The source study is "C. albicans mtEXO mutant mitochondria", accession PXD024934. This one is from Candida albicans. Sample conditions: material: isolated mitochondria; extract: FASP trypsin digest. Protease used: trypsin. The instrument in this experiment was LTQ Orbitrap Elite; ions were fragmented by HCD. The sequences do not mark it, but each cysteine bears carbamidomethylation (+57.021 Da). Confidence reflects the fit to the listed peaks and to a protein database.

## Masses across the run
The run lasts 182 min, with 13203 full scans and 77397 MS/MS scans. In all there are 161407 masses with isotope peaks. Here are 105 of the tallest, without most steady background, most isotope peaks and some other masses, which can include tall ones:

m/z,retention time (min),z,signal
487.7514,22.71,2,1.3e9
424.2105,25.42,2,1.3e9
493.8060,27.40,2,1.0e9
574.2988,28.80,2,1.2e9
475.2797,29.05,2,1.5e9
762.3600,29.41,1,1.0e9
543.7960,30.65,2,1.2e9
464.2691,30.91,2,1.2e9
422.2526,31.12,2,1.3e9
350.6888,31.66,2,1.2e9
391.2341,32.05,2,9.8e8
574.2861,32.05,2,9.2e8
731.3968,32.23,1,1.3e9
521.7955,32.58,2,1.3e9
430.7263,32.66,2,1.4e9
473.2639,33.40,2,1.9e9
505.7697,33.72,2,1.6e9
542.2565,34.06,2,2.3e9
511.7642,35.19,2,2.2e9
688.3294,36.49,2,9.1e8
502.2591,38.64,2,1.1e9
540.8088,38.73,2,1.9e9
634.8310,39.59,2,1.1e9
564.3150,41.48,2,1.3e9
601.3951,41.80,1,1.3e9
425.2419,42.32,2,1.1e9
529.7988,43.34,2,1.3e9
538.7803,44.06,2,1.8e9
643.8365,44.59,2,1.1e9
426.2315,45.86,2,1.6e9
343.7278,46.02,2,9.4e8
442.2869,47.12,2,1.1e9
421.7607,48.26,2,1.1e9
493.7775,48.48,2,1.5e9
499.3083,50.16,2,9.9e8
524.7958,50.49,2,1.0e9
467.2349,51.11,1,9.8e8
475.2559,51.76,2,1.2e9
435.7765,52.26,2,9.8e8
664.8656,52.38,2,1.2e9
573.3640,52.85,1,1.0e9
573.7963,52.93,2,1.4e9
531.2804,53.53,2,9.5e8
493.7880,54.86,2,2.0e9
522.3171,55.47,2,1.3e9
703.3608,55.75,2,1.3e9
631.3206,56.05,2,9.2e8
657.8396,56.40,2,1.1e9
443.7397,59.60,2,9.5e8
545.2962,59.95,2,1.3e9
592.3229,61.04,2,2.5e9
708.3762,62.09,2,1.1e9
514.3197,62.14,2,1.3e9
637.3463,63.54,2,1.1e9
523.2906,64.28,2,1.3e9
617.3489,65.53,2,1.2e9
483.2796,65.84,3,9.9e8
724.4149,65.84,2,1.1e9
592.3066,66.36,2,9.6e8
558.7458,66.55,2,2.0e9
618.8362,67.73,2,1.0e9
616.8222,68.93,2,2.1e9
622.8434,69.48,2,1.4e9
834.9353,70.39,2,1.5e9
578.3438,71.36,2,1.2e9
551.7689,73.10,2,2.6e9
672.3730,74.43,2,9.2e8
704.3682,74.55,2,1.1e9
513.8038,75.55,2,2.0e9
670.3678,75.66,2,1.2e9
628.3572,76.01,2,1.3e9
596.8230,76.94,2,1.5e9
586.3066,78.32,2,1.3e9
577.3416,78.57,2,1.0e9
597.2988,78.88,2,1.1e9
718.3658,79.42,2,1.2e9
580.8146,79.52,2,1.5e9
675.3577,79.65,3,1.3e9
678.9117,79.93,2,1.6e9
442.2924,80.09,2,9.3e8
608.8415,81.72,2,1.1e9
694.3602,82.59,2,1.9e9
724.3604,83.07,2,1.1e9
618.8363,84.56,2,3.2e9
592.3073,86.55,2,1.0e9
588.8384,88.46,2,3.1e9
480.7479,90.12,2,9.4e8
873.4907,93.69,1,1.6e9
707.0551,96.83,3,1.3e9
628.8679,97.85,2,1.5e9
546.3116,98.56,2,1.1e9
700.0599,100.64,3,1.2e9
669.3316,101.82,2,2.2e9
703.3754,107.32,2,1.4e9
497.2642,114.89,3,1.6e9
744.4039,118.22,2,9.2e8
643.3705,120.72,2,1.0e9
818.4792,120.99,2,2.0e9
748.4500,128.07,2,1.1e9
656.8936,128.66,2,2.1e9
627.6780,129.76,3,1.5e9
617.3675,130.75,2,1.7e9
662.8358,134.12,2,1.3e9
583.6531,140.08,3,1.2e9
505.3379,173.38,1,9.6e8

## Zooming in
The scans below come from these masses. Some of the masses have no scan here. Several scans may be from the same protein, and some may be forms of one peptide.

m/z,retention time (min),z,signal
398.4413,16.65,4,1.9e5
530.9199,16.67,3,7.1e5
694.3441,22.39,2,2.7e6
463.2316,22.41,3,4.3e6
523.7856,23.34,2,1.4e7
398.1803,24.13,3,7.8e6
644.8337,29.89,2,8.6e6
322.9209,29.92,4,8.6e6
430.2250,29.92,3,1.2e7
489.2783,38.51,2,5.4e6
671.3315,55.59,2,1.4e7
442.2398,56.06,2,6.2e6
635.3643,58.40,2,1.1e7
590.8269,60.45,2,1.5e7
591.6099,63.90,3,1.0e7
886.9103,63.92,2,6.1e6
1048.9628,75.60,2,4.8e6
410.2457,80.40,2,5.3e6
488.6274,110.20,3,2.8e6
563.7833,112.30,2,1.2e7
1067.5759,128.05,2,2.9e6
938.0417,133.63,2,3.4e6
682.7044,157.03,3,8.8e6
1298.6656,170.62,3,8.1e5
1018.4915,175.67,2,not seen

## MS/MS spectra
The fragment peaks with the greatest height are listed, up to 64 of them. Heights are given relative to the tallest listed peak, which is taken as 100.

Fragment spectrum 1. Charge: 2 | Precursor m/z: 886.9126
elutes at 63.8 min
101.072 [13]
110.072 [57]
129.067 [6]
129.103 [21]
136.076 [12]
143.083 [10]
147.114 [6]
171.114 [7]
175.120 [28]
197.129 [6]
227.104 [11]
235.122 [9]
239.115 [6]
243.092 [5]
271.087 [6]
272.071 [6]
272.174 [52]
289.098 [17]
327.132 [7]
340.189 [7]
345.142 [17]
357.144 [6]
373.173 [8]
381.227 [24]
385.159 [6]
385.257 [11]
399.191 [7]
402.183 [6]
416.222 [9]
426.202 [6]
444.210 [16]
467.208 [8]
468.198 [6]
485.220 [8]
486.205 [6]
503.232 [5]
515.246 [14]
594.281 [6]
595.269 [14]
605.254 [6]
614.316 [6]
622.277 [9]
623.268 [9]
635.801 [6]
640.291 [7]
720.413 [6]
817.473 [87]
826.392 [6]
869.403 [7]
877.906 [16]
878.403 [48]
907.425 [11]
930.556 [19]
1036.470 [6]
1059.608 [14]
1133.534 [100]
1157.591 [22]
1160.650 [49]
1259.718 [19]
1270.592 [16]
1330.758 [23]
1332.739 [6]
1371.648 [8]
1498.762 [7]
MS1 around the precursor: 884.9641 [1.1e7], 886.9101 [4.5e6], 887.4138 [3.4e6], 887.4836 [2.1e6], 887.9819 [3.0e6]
Ion assignments: y1 +R = 175.120, y9 = 1133.534, y10 +H = 1270.592, y10++ = 635.801, y11 +T = 1371.648, b2 +QC = 289.098, b3 +L = 402.183, b4 +T = 503.232, b5 +H = 640.291, b2-H2O = 271.087, b2-NH3 = 272.071, b3-NH3 = 385.159, b4-H2O = 485.220, b4-NH3 = 486.205, b5-H2O = 622.277, b5-NH3 = 623.268, a1 = 101.072, p-H2O++ = 877.906, p-NH3++ = 878.403, internal-PE = 227.104, internal-HP = 235.122, internal-TH = 239.115, imm(H) = 110.072, imm(Y) = 136.076
Possible peptides:
* QCLTHPEFGYYTTR (prob. 99%)
Likely co-fragmented peptide: AASDVAVTELPPTHPIR (2+), giving b2 = 143.083, b4 = 345.142, y3 = 385.257, b5 = 444.210, b6 = 515.246, b7 = 614.316, y7 = 817.473, y8 = 930.556, y9 = 1059.608, y10 = 1160.650, y11 = 1259.718, y12 = 1330.758

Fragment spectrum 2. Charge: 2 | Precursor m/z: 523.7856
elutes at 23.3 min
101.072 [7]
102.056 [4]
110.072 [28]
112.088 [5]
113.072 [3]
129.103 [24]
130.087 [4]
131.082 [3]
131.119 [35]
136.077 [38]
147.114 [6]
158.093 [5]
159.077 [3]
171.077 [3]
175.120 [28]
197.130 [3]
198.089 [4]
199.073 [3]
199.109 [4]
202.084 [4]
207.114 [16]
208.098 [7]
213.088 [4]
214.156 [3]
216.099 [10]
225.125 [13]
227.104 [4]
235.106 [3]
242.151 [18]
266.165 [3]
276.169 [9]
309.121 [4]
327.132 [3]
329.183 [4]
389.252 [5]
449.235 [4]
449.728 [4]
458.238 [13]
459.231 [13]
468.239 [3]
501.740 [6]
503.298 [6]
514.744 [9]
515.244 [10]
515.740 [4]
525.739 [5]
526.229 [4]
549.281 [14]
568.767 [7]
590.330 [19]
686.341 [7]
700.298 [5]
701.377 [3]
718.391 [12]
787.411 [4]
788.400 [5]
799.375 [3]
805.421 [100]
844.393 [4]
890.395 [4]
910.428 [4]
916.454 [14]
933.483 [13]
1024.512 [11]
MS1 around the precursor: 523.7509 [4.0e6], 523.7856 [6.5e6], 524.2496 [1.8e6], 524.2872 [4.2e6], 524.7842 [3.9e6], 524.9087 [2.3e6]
Ion assignments: y1 +R = 175.120, y2 +T = 276.169, y3 +L = 389.252, y4 +N = 503.298, y5 +S = 590.330, y6 +Q = 718.391, y7 +S = 805.421, y8 +Q = 933.483, b2 +IQ = 242.151, b3 +S = 329.183, y1-NH3 = 158.093, y7-H2O = 787.411, y7-NH3 = 788.400, y8-NH3 = 916.454, y8-H2O++ = 458.238, b2-NH3 = 225.125, a2 = 214.156, internal-QS-H2O = 198.089, internal-SN = 202.084, internal-QS = 216.099, imm(Q) = 101.072, imm(R-NH3) = 112.088
Possible peptides:
* IQSQSNLTR (prob. 99%)

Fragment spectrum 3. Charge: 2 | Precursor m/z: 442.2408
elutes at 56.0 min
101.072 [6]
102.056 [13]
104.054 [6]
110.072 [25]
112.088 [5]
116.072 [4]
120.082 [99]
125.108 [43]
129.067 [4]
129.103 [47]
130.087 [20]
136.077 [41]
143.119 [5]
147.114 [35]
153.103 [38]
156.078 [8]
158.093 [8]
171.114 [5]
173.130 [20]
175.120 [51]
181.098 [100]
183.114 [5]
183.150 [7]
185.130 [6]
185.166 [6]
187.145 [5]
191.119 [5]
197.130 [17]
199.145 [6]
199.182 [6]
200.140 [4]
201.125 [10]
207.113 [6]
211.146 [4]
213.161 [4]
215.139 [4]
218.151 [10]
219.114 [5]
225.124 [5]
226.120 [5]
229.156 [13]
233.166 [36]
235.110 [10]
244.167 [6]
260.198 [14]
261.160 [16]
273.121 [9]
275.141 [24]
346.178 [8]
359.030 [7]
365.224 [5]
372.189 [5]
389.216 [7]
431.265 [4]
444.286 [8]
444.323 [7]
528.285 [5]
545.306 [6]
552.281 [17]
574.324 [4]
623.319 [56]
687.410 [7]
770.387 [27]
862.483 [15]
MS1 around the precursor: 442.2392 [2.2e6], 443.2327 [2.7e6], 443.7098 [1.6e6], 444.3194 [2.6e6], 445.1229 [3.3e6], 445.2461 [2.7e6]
Ion assignments: y1 +R = 175.120, y3 +VD = 389.216, y4 +Y = 552.281, y5 +A = 623.319, y6 +F = 770.387, b2 +IF = 261.160, y1-NH3 = 158.093, y2-NH3 = 273.121, y3-NH3 = 372.189, a2 = 233.166, imm(R-NH3) = 112.088, imm(F) = 120.082, imm(Y) = 136.077
Possible peptides:
* IFAYVDR (prob. 90%)

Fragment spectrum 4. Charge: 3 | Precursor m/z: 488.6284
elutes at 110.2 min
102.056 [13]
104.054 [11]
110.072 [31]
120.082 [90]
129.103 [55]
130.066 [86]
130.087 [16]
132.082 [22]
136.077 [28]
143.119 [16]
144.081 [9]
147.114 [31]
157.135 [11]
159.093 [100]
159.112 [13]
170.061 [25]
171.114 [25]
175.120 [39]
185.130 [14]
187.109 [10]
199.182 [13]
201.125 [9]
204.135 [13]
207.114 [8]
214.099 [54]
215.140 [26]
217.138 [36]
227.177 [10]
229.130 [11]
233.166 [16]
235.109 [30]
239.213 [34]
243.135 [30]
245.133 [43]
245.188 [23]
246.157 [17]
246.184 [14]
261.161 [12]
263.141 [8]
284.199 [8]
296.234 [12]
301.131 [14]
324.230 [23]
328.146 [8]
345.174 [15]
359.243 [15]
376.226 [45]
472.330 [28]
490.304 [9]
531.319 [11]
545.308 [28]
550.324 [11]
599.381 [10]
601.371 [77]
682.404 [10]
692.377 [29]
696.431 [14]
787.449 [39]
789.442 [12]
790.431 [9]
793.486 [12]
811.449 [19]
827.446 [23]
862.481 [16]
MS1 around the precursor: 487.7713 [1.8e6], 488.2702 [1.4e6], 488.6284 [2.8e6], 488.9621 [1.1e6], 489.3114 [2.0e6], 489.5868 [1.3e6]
Ion assignments: y1 +R = 175.120, y6 = 682.404, y7 +E = 811.449, b2 +IE = 243.135, a2 = 215.140, imm(E) = 102.056, imm(H) = 110.072
Possible peptides:
* IEIALIEASHVLR (prob. 90%)

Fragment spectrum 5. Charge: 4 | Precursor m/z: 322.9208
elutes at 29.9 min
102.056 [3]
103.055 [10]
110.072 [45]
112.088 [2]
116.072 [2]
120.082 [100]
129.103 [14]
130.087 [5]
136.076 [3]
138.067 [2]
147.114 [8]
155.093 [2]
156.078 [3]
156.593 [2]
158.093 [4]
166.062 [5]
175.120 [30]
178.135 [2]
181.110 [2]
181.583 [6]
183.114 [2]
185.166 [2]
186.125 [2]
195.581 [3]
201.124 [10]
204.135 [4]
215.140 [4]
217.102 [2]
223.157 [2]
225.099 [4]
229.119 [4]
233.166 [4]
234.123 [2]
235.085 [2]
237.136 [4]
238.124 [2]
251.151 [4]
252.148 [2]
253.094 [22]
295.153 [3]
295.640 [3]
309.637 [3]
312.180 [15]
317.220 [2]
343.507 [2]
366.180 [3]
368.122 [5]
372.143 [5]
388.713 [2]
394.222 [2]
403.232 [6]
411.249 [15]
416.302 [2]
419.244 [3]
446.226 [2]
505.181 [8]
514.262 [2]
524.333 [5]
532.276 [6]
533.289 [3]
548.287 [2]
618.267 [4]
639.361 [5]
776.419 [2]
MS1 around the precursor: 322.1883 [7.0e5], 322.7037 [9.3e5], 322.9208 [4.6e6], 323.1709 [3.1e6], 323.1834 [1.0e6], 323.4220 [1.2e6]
Ion assignments: y1 +R = 175.120, y2 +H = 312.180, y2++ = 156.593, y3 +V = 411.249, y4 +I = 524.333, y5 +D = 639.361, y6 +H = 776.419, y6++ = 388.713, y7++ +D = 446.226, y8+++ +H = 343.507, y1-NH3 = 158.093, y2-NH3 = 295.153, y3-NH3 = 394.222, a2 = 233.166, internal-DI-CO = 201.124, internal-LH-CO = 223.157, internal-HD-CO = 225.099, internal-DI = 229.119, internal-VH = 237.136, internal-LH = 251.151, internal-HD = 253.094, internal-LHD = 366.180, internal-DHD = 368.122, internal-HDHD = 505.181, imm(H) = 110.072, imm(R-NH3) = 112.088, imm(F) = 120.082
Possible peptides:
* FLHDHDIVHR (prob. 99%)

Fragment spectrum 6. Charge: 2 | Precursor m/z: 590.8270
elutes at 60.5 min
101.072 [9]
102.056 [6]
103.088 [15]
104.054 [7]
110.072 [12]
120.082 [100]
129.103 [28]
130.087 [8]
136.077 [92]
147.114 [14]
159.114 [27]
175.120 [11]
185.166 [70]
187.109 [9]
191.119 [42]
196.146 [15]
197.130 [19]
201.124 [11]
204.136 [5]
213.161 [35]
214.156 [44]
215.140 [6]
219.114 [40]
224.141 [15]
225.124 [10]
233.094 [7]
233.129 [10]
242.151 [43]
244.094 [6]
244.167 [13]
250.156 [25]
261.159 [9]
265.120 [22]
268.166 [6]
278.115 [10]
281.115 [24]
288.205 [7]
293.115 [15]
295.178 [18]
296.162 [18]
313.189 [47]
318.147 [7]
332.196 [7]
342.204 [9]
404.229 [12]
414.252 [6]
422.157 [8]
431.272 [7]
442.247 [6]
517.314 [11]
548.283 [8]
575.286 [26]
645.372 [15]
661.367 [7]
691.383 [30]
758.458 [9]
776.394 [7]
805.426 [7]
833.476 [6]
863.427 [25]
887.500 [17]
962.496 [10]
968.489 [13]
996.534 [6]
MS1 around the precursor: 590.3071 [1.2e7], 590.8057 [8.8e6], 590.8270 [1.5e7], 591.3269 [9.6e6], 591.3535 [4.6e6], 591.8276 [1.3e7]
Ion assignments: y1 +K = 147.114, y2 +N = 261.159, y6 = 691.383, y7 +N = 805.426, y8 +Y = 968.489, b2 +IV = 213.161, y1-H2O = 129.103, y1-NH3 = 130.087, a2 = 185.166, internal-PYG = 318.147, imm(Y) = 136.077
Possible peptides:
* IVYNPYGLNK (prob. 99%)
Likely co-fragmented peptide: YEELQITAGR (2+), giving y1 = 175.120, b2 = 293.115, y4 = 404.229, b3 = 422.157, y5 = 517.314, y6 = 645.372, y7 = 758.458, y8 = 887.500

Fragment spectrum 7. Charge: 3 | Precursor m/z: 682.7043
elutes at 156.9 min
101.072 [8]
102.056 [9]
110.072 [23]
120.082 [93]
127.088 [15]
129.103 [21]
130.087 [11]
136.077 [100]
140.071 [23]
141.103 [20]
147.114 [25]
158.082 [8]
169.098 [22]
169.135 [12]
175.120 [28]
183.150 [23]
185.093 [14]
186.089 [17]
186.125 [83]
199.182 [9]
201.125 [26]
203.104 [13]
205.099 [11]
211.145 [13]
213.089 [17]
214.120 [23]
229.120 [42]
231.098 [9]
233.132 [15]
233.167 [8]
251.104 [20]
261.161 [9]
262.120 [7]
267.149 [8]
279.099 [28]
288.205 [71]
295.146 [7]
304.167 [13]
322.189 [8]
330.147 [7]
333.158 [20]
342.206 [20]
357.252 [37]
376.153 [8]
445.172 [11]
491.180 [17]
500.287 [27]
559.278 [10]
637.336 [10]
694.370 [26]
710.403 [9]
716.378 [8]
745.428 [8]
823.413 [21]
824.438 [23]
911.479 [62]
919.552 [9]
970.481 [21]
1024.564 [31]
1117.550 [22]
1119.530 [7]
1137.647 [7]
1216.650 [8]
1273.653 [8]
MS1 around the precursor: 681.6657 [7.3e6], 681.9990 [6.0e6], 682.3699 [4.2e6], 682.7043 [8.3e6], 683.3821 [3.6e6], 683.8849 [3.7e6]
Ion assignments: no ion series assigned
Possible peptides: no reliable match

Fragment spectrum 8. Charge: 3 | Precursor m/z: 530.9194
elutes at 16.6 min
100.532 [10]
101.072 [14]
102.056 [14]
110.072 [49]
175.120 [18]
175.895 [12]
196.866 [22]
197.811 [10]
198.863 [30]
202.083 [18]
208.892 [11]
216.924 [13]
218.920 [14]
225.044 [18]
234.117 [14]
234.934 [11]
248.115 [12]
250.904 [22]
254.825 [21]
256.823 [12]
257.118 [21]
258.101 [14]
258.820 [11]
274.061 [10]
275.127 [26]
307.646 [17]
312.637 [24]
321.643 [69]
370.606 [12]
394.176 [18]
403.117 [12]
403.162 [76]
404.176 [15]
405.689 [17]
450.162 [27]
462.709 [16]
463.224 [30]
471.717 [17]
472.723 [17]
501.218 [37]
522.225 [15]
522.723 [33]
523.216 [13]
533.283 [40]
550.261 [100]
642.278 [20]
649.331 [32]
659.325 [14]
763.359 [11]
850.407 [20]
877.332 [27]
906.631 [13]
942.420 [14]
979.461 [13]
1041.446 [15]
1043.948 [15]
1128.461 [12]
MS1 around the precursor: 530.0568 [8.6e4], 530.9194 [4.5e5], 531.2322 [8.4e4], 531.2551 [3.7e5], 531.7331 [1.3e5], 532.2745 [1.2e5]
Ion assignments: y1 +R = 175.120, y4 +NSS = 463.224, y5 +S = 550.261, y6 +V = 649.331, y8 +SN = 850.407, b2 +HH = 275.127, b4++ +HT = 257.118, b5 +E = 642.278, b5++ = 321.643, b8 +VSN = 942.420, b8++ = 471.717, b3-H2O = 394.176, b4-H2O++ = 248.115, b5-H2O++ = 312.637, b7-H2O++ = 405.689, b8-H2O++ = 462.709, internal-SN = 202.083, imm(E) = 102.056, imm(H) = 110.072
Possible peptides:
* HHHTEVSNVSNSSR (prob. 99%)

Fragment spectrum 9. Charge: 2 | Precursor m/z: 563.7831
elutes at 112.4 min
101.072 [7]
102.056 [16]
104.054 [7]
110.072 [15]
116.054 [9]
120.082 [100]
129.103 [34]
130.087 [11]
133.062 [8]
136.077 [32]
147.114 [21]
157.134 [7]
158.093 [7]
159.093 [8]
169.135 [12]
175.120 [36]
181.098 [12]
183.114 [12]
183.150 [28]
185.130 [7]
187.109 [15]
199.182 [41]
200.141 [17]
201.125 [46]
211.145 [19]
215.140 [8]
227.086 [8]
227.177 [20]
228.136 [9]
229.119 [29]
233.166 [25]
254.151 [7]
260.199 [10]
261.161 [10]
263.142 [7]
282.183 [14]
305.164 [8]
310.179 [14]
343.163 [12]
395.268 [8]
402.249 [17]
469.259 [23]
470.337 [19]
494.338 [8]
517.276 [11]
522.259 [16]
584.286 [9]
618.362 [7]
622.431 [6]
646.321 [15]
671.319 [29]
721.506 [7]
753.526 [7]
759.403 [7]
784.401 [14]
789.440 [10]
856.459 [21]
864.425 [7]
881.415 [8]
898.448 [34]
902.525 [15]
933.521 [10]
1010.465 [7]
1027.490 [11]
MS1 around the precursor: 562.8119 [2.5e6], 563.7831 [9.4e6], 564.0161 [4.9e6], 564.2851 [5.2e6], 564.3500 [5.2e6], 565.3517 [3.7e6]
Ion assignments: y1 +R = 175.120, y3 +FF = 469.259, y4 +D = 584.286, y5 +S = 671.319, y6 +L = 784.401, y7 +N = 898.448, y8 +E = 1027.490, b2 +VE = 229.119, b3 +N = 343.163, y1-NH3 = 158.093, y2-NH3 = 305.164, y7-NH3 = 881.415, y8-NH3 = 1010.465, a2 = 201.125, imm(E) = 102.056, imm(F) = 120.082
Possible peptides:
* VENLSDFFR (prob. 99%)

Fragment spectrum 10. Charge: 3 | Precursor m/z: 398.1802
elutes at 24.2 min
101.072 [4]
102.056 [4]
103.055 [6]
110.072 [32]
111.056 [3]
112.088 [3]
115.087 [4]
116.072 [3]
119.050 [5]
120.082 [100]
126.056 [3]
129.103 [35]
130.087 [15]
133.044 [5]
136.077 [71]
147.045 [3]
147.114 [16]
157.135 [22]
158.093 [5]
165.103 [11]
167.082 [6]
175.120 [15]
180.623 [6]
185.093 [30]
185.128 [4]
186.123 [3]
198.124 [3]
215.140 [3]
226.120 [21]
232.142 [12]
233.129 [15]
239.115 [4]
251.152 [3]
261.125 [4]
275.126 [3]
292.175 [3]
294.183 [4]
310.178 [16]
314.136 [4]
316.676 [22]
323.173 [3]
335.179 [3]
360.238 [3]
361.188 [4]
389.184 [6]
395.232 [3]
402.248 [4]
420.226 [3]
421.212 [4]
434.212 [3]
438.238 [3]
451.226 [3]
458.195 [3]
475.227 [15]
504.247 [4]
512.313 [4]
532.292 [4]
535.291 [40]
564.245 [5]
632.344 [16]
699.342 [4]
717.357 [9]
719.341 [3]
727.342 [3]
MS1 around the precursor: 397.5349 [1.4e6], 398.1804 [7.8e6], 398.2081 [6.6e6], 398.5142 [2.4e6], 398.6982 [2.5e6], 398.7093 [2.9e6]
Ion assignments: y1 +K = 147.114, y2 +F = 294.183, y3 +T = 395.232, y4 +H = 532.292, y5++ +H = 335.179, y1-H2O = 129.103, y1-NH3 = 130.087, y7-H2O++ = 434.212, imm(H) = 110.072, imm(F) = 120.082, imm(C(cam)) = 133.044
Possible peptides:
* FCTDHHTFK (prob. 99%)

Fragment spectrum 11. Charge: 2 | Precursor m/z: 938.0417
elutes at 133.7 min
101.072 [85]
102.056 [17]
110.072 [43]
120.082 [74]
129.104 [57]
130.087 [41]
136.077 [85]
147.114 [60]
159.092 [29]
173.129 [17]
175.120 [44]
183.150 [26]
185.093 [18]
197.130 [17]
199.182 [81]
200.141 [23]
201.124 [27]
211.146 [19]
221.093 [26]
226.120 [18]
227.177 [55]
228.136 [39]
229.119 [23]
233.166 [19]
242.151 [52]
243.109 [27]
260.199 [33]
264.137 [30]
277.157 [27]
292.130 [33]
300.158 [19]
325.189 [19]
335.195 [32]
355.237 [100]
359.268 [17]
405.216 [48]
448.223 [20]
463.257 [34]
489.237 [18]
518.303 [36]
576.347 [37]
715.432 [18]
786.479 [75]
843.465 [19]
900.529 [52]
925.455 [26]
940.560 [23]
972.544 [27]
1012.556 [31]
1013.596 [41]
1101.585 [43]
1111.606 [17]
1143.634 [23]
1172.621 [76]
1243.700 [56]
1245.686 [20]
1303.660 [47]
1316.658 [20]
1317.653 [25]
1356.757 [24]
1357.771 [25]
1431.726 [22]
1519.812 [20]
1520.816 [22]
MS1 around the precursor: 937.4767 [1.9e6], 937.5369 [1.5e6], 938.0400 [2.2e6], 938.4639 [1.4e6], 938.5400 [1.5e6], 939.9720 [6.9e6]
Ion assignments: y1 +K = 147.114, y3 +ST = 335.195, y4 +Q = 463.257, y5 +L = 576.347, y7 +PI = 786.479, y8 +N = 900.529, y9 +I = 1013.596, y11 +TE = 1243.700, b2 +II = 227.177, b3 +Q = 355.237, b4 +Y = 518.303, y1-H2O = 129.104, y1-NH3 = 130.087, b7-H2O = 843.465, a2 = 199.182, internal-INP = 325.189, internal-IQY = 405.216, imm(Q) = 101.072, imm(E) = 102.056, imm(Y) = 136.077
Possible peptides:
* IIQYLTEINPILQSTK as its M+1 isotope (prob. 99%)

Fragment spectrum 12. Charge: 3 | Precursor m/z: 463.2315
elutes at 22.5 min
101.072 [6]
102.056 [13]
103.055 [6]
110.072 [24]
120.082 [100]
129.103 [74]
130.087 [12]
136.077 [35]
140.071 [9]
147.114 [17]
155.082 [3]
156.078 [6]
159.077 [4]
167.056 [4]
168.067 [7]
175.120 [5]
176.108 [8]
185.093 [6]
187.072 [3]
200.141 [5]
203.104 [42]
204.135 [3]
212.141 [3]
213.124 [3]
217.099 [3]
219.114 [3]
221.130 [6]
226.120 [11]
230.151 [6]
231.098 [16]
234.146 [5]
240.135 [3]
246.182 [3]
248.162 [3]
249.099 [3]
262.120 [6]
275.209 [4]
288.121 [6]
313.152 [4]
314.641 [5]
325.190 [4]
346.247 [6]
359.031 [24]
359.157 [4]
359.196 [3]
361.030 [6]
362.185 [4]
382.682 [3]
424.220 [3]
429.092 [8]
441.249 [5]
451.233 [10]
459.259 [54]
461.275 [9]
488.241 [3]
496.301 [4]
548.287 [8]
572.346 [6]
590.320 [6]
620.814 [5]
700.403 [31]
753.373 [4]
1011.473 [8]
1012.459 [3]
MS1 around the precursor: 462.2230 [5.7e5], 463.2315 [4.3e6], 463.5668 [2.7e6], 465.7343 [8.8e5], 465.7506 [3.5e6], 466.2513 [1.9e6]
Ion assignments: y1 +K = 147.114, y2 +K = 275.209, y3 +A = 346.247, y4 +D = 461.275, y5 +E = 590.320, y6 +Y = 753.373, y8 +EE = 1011.473, y10++ +TK = 620.814, y1-H2O = 129.103, y1-NH3 = 130.087, a2 = 221.130, internal-TKE = 359.196, internal-TKEE = 488.241, imm(E) = 102.056, imm(F) = 120.082, imm(Y) = 136.077
Possible peptides:
* FTKEEYEDAKK (prob. 99%)

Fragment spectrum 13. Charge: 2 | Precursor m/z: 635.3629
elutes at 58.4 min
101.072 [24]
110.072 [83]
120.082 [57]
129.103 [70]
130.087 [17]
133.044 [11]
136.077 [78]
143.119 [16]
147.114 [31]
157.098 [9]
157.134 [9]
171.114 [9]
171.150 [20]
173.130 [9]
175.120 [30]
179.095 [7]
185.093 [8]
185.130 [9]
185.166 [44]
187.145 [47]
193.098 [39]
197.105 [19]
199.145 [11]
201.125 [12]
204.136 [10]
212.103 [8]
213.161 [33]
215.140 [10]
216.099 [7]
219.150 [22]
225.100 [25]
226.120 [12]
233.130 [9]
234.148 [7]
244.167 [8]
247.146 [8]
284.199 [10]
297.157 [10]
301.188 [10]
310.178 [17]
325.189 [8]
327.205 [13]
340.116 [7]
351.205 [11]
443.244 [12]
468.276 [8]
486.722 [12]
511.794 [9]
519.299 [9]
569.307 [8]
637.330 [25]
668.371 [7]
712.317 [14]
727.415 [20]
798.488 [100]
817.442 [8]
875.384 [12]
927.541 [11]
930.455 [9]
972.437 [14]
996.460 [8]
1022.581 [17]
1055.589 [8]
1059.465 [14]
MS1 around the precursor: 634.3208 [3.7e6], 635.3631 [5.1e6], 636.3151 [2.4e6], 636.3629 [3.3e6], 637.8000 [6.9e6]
Ion assignments: y1 +K = 147.114, y2 +P = 244.167, y3 +G = 301.188, y8 = 727.415, y11 +QSL = 1055.589, b2 +TI = 215.140, y1-H2O = 129.103, y1-NH3 = 130.087, y11-H2O++ = 519.299, b3-H2O = 325.189, a2 = 187.145, imm(Q) = 101.072
Possible peptides:
* TIQSLGAQGLGPK (prob. 90%)
Likely co-fragmented peptide: VLSPYSAEDYK (2+), giving b2 = 213.161, y2 = 310.178, y6 = 712.317, y7 = 875.384, y8 = 972.437, y9 = 1059.465

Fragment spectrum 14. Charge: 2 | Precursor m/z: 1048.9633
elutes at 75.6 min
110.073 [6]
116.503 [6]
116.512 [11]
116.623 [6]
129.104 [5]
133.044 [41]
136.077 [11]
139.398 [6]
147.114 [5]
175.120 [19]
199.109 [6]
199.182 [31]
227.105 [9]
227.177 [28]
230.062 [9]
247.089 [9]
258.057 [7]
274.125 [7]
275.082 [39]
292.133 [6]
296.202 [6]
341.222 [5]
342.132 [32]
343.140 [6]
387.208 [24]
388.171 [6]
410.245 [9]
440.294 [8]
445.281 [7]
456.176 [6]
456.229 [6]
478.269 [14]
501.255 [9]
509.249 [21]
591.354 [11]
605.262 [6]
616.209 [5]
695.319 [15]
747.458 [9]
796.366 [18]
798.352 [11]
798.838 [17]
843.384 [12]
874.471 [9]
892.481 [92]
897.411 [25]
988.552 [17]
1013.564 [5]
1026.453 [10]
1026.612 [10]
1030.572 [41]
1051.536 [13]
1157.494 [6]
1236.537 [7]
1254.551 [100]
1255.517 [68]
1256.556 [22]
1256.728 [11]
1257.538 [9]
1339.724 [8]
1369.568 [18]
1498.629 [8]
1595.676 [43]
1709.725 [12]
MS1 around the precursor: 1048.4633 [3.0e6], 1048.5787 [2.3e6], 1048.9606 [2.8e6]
Ion assignments: y1 +R = 175.120, y4 +GYN = 509.249, y6 +GE = 695.319, y7 +T = 796.366, y8 +T = 897.411, y9 +E = 1026.453, y10 +M = 1157.494, y11 +P = 1254.551, y12 +D = 1369.568, y13 +E = 1498.629, y14 +P = 1595.676, y15 +N = 1709.725, b2 +LL = 227.177, b3 +C = 387.208, b4 +N = 501.255, y11-H2O = 1236.537, a2 = 199.182, internal-PED = 342.132, internal-NPED = 456.176, imm(C(cam)) = 133.044, imm(Y) = 136.077
Possible peptides:
* LLCNPEDPMETTGEGYNR as its M+1 isotope (prob. 99%)

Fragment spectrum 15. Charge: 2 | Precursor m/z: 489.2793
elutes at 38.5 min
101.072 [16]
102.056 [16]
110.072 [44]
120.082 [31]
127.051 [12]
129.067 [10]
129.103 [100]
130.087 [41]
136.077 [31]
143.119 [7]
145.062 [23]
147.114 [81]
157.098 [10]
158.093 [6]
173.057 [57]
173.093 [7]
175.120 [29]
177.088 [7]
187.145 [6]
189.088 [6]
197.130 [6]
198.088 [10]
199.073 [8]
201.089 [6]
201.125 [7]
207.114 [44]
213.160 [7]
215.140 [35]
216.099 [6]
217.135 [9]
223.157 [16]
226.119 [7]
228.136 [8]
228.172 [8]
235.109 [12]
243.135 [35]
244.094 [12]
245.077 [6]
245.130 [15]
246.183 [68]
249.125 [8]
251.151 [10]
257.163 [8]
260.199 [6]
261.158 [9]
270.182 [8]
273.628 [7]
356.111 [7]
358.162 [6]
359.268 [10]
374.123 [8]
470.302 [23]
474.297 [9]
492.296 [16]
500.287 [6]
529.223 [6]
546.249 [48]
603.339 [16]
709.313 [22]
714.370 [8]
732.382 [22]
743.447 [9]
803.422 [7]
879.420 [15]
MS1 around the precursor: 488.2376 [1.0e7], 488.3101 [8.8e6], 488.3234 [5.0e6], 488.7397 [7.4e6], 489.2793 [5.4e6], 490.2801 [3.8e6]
Ion assignments: no ion series assigned
Possible peptides: none found

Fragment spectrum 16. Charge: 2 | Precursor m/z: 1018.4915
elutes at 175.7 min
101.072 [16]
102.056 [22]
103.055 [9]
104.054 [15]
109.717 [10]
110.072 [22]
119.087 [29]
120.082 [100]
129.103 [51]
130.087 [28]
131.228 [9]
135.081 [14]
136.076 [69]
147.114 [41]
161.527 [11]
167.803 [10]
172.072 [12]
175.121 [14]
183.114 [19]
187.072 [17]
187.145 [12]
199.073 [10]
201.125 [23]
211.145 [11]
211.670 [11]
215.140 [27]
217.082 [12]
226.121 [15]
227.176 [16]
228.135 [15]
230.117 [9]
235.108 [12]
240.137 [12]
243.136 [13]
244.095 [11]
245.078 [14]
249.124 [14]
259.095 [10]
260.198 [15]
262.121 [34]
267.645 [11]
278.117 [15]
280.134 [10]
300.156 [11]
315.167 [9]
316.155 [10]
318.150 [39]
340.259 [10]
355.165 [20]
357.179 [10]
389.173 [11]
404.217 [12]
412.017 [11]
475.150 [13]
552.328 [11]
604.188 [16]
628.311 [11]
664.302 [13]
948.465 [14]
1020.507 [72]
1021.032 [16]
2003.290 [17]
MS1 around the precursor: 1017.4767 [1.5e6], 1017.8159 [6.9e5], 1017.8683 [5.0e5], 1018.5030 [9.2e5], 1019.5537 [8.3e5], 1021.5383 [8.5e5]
Ion assignments: no ion series assigned
Possible peptides: not identified

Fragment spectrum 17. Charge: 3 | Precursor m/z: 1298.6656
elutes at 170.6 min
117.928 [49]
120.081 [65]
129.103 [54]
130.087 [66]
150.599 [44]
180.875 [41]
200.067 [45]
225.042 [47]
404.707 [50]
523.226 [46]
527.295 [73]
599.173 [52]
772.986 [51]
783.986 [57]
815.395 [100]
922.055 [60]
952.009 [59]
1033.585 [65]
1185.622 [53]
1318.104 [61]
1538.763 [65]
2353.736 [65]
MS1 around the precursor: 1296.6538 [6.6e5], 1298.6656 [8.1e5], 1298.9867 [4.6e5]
Ion assignments: y1-H2O = 129.103, y1-NH3 = 130.087, imm(F) = 120.081
Possible peptides:
* VLSQAQEINLLETKLDTLNSQFENNTDGNEKLM[+15.9949]K (prob. 30%)
* VLSNPVASPNDYLPAELQQQHVNLLEDFEIDVGTK as its M+1 isotope (prob. 5%)
Another sequence also explains some of the peaks.

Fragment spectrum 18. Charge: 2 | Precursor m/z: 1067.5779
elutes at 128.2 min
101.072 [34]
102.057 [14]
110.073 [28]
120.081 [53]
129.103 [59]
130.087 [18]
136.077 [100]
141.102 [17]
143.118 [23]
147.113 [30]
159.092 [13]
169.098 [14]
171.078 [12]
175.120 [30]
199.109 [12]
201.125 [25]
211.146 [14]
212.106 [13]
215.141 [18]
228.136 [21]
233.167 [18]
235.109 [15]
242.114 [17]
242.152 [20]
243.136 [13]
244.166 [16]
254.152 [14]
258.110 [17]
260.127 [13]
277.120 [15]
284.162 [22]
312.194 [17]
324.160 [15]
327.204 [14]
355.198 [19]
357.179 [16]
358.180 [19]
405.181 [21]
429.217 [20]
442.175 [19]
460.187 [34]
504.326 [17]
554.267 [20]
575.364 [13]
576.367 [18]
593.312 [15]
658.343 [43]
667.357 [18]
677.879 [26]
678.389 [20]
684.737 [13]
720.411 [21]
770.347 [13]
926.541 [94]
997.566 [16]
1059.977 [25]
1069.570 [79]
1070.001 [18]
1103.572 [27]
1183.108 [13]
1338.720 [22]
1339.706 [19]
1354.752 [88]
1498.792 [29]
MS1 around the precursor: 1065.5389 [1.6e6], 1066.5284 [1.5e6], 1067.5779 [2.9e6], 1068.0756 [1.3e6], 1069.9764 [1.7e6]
Ion assignments: y1 +K = 147.113, y4 +MLL = 504.326, y8 = 926.541, y12 = 1354.752, y12++ = 677.879, y14 +GS = 1498.792, b2 +LS = 201.125, y1-H2O = 129.103, y1-NH3 = 130.087, b3-H2O = 284.162, b4-H2O = 355.198, internal-GSP = 242.114, internal-STA = 260.127, internal-PPE = 324.160, internal-PPY = 358.180, internal-PPYA = 429.217, internal-PPEVM = 554.267, imm(E) = 102.057, imm(Y) = 136.077
Possible peptides:
* LSTAYVGSPPYAPPEVMLLK as its M+1 isotope (prob. 90%)

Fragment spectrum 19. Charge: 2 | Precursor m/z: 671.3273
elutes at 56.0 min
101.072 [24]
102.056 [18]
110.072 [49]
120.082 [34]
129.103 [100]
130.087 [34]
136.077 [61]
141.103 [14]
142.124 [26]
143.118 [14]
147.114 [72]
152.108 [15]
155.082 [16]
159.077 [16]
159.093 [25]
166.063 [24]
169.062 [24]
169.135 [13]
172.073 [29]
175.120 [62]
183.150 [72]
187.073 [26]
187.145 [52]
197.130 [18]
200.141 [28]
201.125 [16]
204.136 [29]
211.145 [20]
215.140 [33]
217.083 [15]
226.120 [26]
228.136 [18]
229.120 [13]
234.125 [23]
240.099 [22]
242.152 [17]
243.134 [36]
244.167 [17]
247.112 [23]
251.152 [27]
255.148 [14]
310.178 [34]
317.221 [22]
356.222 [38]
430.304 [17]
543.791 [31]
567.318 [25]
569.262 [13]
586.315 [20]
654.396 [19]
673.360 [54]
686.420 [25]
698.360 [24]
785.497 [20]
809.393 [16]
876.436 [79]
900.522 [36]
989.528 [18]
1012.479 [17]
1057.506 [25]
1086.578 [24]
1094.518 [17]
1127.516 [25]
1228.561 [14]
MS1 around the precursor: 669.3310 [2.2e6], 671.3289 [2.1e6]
Ion assignments: y1 +K = 147.114, y2 +Y = 310.178, y5 +GSI = 567.318, y6 +M = 698.360, y9 +GEQ = 1012.479, y10 +D = 1127.516, y11 +T = 1228.561, b2 +LT = 215.140, y1-H2O = 129.103, y1-NH3 = 130.087, y7-NH3 = 809.393, b2-H2O = 197.130, a2 = 187.145, imm(Q) = 101.072, imm(E) = 102.056, imm(Y) = 136.077
Possible peptides:
* LTDGEQMGSIYK (prob. 99%)

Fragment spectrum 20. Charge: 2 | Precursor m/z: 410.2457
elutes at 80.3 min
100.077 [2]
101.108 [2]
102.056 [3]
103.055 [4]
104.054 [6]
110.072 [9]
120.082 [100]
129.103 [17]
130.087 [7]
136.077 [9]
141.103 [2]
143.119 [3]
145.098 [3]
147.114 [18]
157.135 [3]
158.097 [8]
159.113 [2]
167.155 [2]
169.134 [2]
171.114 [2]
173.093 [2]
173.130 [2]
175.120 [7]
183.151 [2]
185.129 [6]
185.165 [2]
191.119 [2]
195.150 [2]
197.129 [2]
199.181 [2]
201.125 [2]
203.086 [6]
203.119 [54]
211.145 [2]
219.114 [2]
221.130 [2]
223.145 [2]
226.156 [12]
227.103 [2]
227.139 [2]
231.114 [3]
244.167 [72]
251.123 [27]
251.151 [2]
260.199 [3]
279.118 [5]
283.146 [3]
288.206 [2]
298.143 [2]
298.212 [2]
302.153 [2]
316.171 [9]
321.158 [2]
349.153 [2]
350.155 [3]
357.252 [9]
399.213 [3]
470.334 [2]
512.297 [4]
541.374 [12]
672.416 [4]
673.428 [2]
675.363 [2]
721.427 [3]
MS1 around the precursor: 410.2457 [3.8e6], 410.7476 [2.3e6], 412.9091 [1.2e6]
Ion assignments: y1 +K = 147.114, y2 +P = 244.167, y3 +L = 357.252, y4 +L = 470.334, y5 +A = 541.374, y6 +M = 672.416, b2 +FM = 279.118, b3 +A = 350.155, y1-H2O = 129.103, y1-NH3 = 130.087, y2-H2O = 226.156, y2-NH3 = 227.139, a2 = 251.123, internal-AL-CO = 157.135, internal-LP-CO = 183.151, internal-AL = 185.129, internal-MA = 203.086, internal-LP = 211.145, internal-ALL = 298.212, internal-MAL = 316.171, imm(K) = 101.108, imm(M) = 104.054, imm(F) = 120.082
Possible peptides:
* FMALLPK (prob. 99%)

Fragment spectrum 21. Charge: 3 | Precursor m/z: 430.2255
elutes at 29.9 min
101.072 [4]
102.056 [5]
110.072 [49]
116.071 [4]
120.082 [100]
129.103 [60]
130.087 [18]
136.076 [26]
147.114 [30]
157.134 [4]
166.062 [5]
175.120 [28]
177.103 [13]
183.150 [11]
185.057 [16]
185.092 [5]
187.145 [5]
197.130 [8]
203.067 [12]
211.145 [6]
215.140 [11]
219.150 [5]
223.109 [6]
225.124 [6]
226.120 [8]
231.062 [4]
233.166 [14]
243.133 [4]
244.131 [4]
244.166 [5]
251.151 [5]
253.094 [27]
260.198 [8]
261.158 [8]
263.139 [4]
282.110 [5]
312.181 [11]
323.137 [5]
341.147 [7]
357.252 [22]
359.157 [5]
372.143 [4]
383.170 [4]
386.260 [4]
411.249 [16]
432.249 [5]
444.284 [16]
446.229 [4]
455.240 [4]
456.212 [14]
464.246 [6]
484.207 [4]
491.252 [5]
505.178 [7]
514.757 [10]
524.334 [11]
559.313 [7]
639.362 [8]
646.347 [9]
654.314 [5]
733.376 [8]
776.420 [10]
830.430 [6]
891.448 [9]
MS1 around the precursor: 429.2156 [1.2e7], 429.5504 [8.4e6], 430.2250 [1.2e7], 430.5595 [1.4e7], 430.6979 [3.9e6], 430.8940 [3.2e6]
Same neutral mass as scan 5, at another charge and at about the same time. Shared peaks include that scan's y1, y2, y3, y4, y5, y6 and y7++.
Ion assignments: y1 +R = 175.120, y2 +H = 312.181, y3 +V = 411.249, y4 +I = 524.334, y5 +D = 639.362, y6 +H = 776.420, y7 +D = 891.448, y7++ = 446.229, y8++ +H = 514.757, b2 +FL = 261.158, b6++ = 383.170, a2 = 233.166, imm(H) = 110.072, imm(F) = 120.082
Possible peptides:
* FLHDHDIVHR (prob. 99%)

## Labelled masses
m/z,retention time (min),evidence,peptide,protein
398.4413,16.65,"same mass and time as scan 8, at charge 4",HHHTEVSNVSNSSR,PTK2
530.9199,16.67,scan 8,HHHTEVSNVSNSSR,PTK2
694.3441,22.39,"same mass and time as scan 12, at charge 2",FTKEEYEDAKK,Protein arginine methyltransferase NDUFAF7 (A0A1D8PTF3)
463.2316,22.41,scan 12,FTKEEYEDAKK,Protein arginine methyltransferase NDUFAF7 (A0A1D8PTF3)
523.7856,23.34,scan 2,IQSQSNLTR,PTK2
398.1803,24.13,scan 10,FCTDHHTFK,PTK2
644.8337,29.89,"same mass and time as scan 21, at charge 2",FLHDHDIVHR,PTK2
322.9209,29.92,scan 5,FLHDHDIVHR,PTK2
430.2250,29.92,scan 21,FLHDHDIVHR,PTK2
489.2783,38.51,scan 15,no label,-
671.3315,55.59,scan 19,LTDGEQMGSIYK,Protein arginine methyltransferase NDUFAF7 (A0A1D8PTF3)
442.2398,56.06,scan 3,IFAYVDR,HIP1
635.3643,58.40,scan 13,TIQSLGAQGLGPK,HIP1
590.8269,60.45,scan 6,IVYNPYGLNK,PTK2
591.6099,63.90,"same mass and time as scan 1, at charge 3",QCLTHPEFGYYTTR,Protein arginine methyltransferase NDUFAF7 (A0A1D8PTF3)
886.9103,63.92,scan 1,QCLTHPEFGYYTTR,Protein arginine methyltransferase NDUFAF7 (A0A1D8PTF3)
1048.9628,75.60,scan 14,LLCNPEDPMETTGEGYNR as its M+1 isotope,Protein arginine methyltransferase NDUFAF7 (A0A1D8PTF3)
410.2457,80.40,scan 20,FMALLPK,Protein arginine methyltransferase NDUFAF7 (A0A1D8PTF3)
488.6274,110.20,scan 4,IEIALIEASHVLR,Protein arginine methyltransferase NDUFAF7 (A0A1D8PTF3)
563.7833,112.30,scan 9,VENLSDFFR,Protein arginine methyltransferase NDUFAF7 (A0A1D8PTF3)
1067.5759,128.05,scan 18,LSTAYVGSPPYAPPEVMLLK as its M+1 isotope,PTK2
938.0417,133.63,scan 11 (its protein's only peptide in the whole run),IIQYLTEINPILQSTK as its M+1 isotope,MED14 (rests on one peptide)
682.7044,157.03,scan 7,no label,-
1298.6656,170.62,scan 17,VLSQAQEINLLETKLDTLNSQFENNTDGNEKLM[+15.9949]K (only a guess),-
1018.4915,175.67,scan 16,no label,-

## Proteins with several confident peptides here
- Scans 1, 4, 9, 12, 14, 19 and 20: 7 peptides of Protein arginine methyltransferase NDUFAF7 (CAALFM_CR07200WA, A0A1D8PTF3). These scans cover residues 54-64, 106-114, 131-144, 222-234, 240-257 and 501-519 of its 527 residues.
- Scans 2, 5, 6, 8, 10, 18 and 21: 6 peptides of non-specific serine/threonine protein kinase (PTK2, Q5A4M7). These scans cover residues 167-176, 301-309, 353-362, 401-420, 476-484 and 798-811 of its 812 residues.
- Scans 3 and 13: 2 peptides of Amino-acid permease GAP3 (HIP1, A0A1D8PN88). These scans cover residues 395-414 of its 599 residues.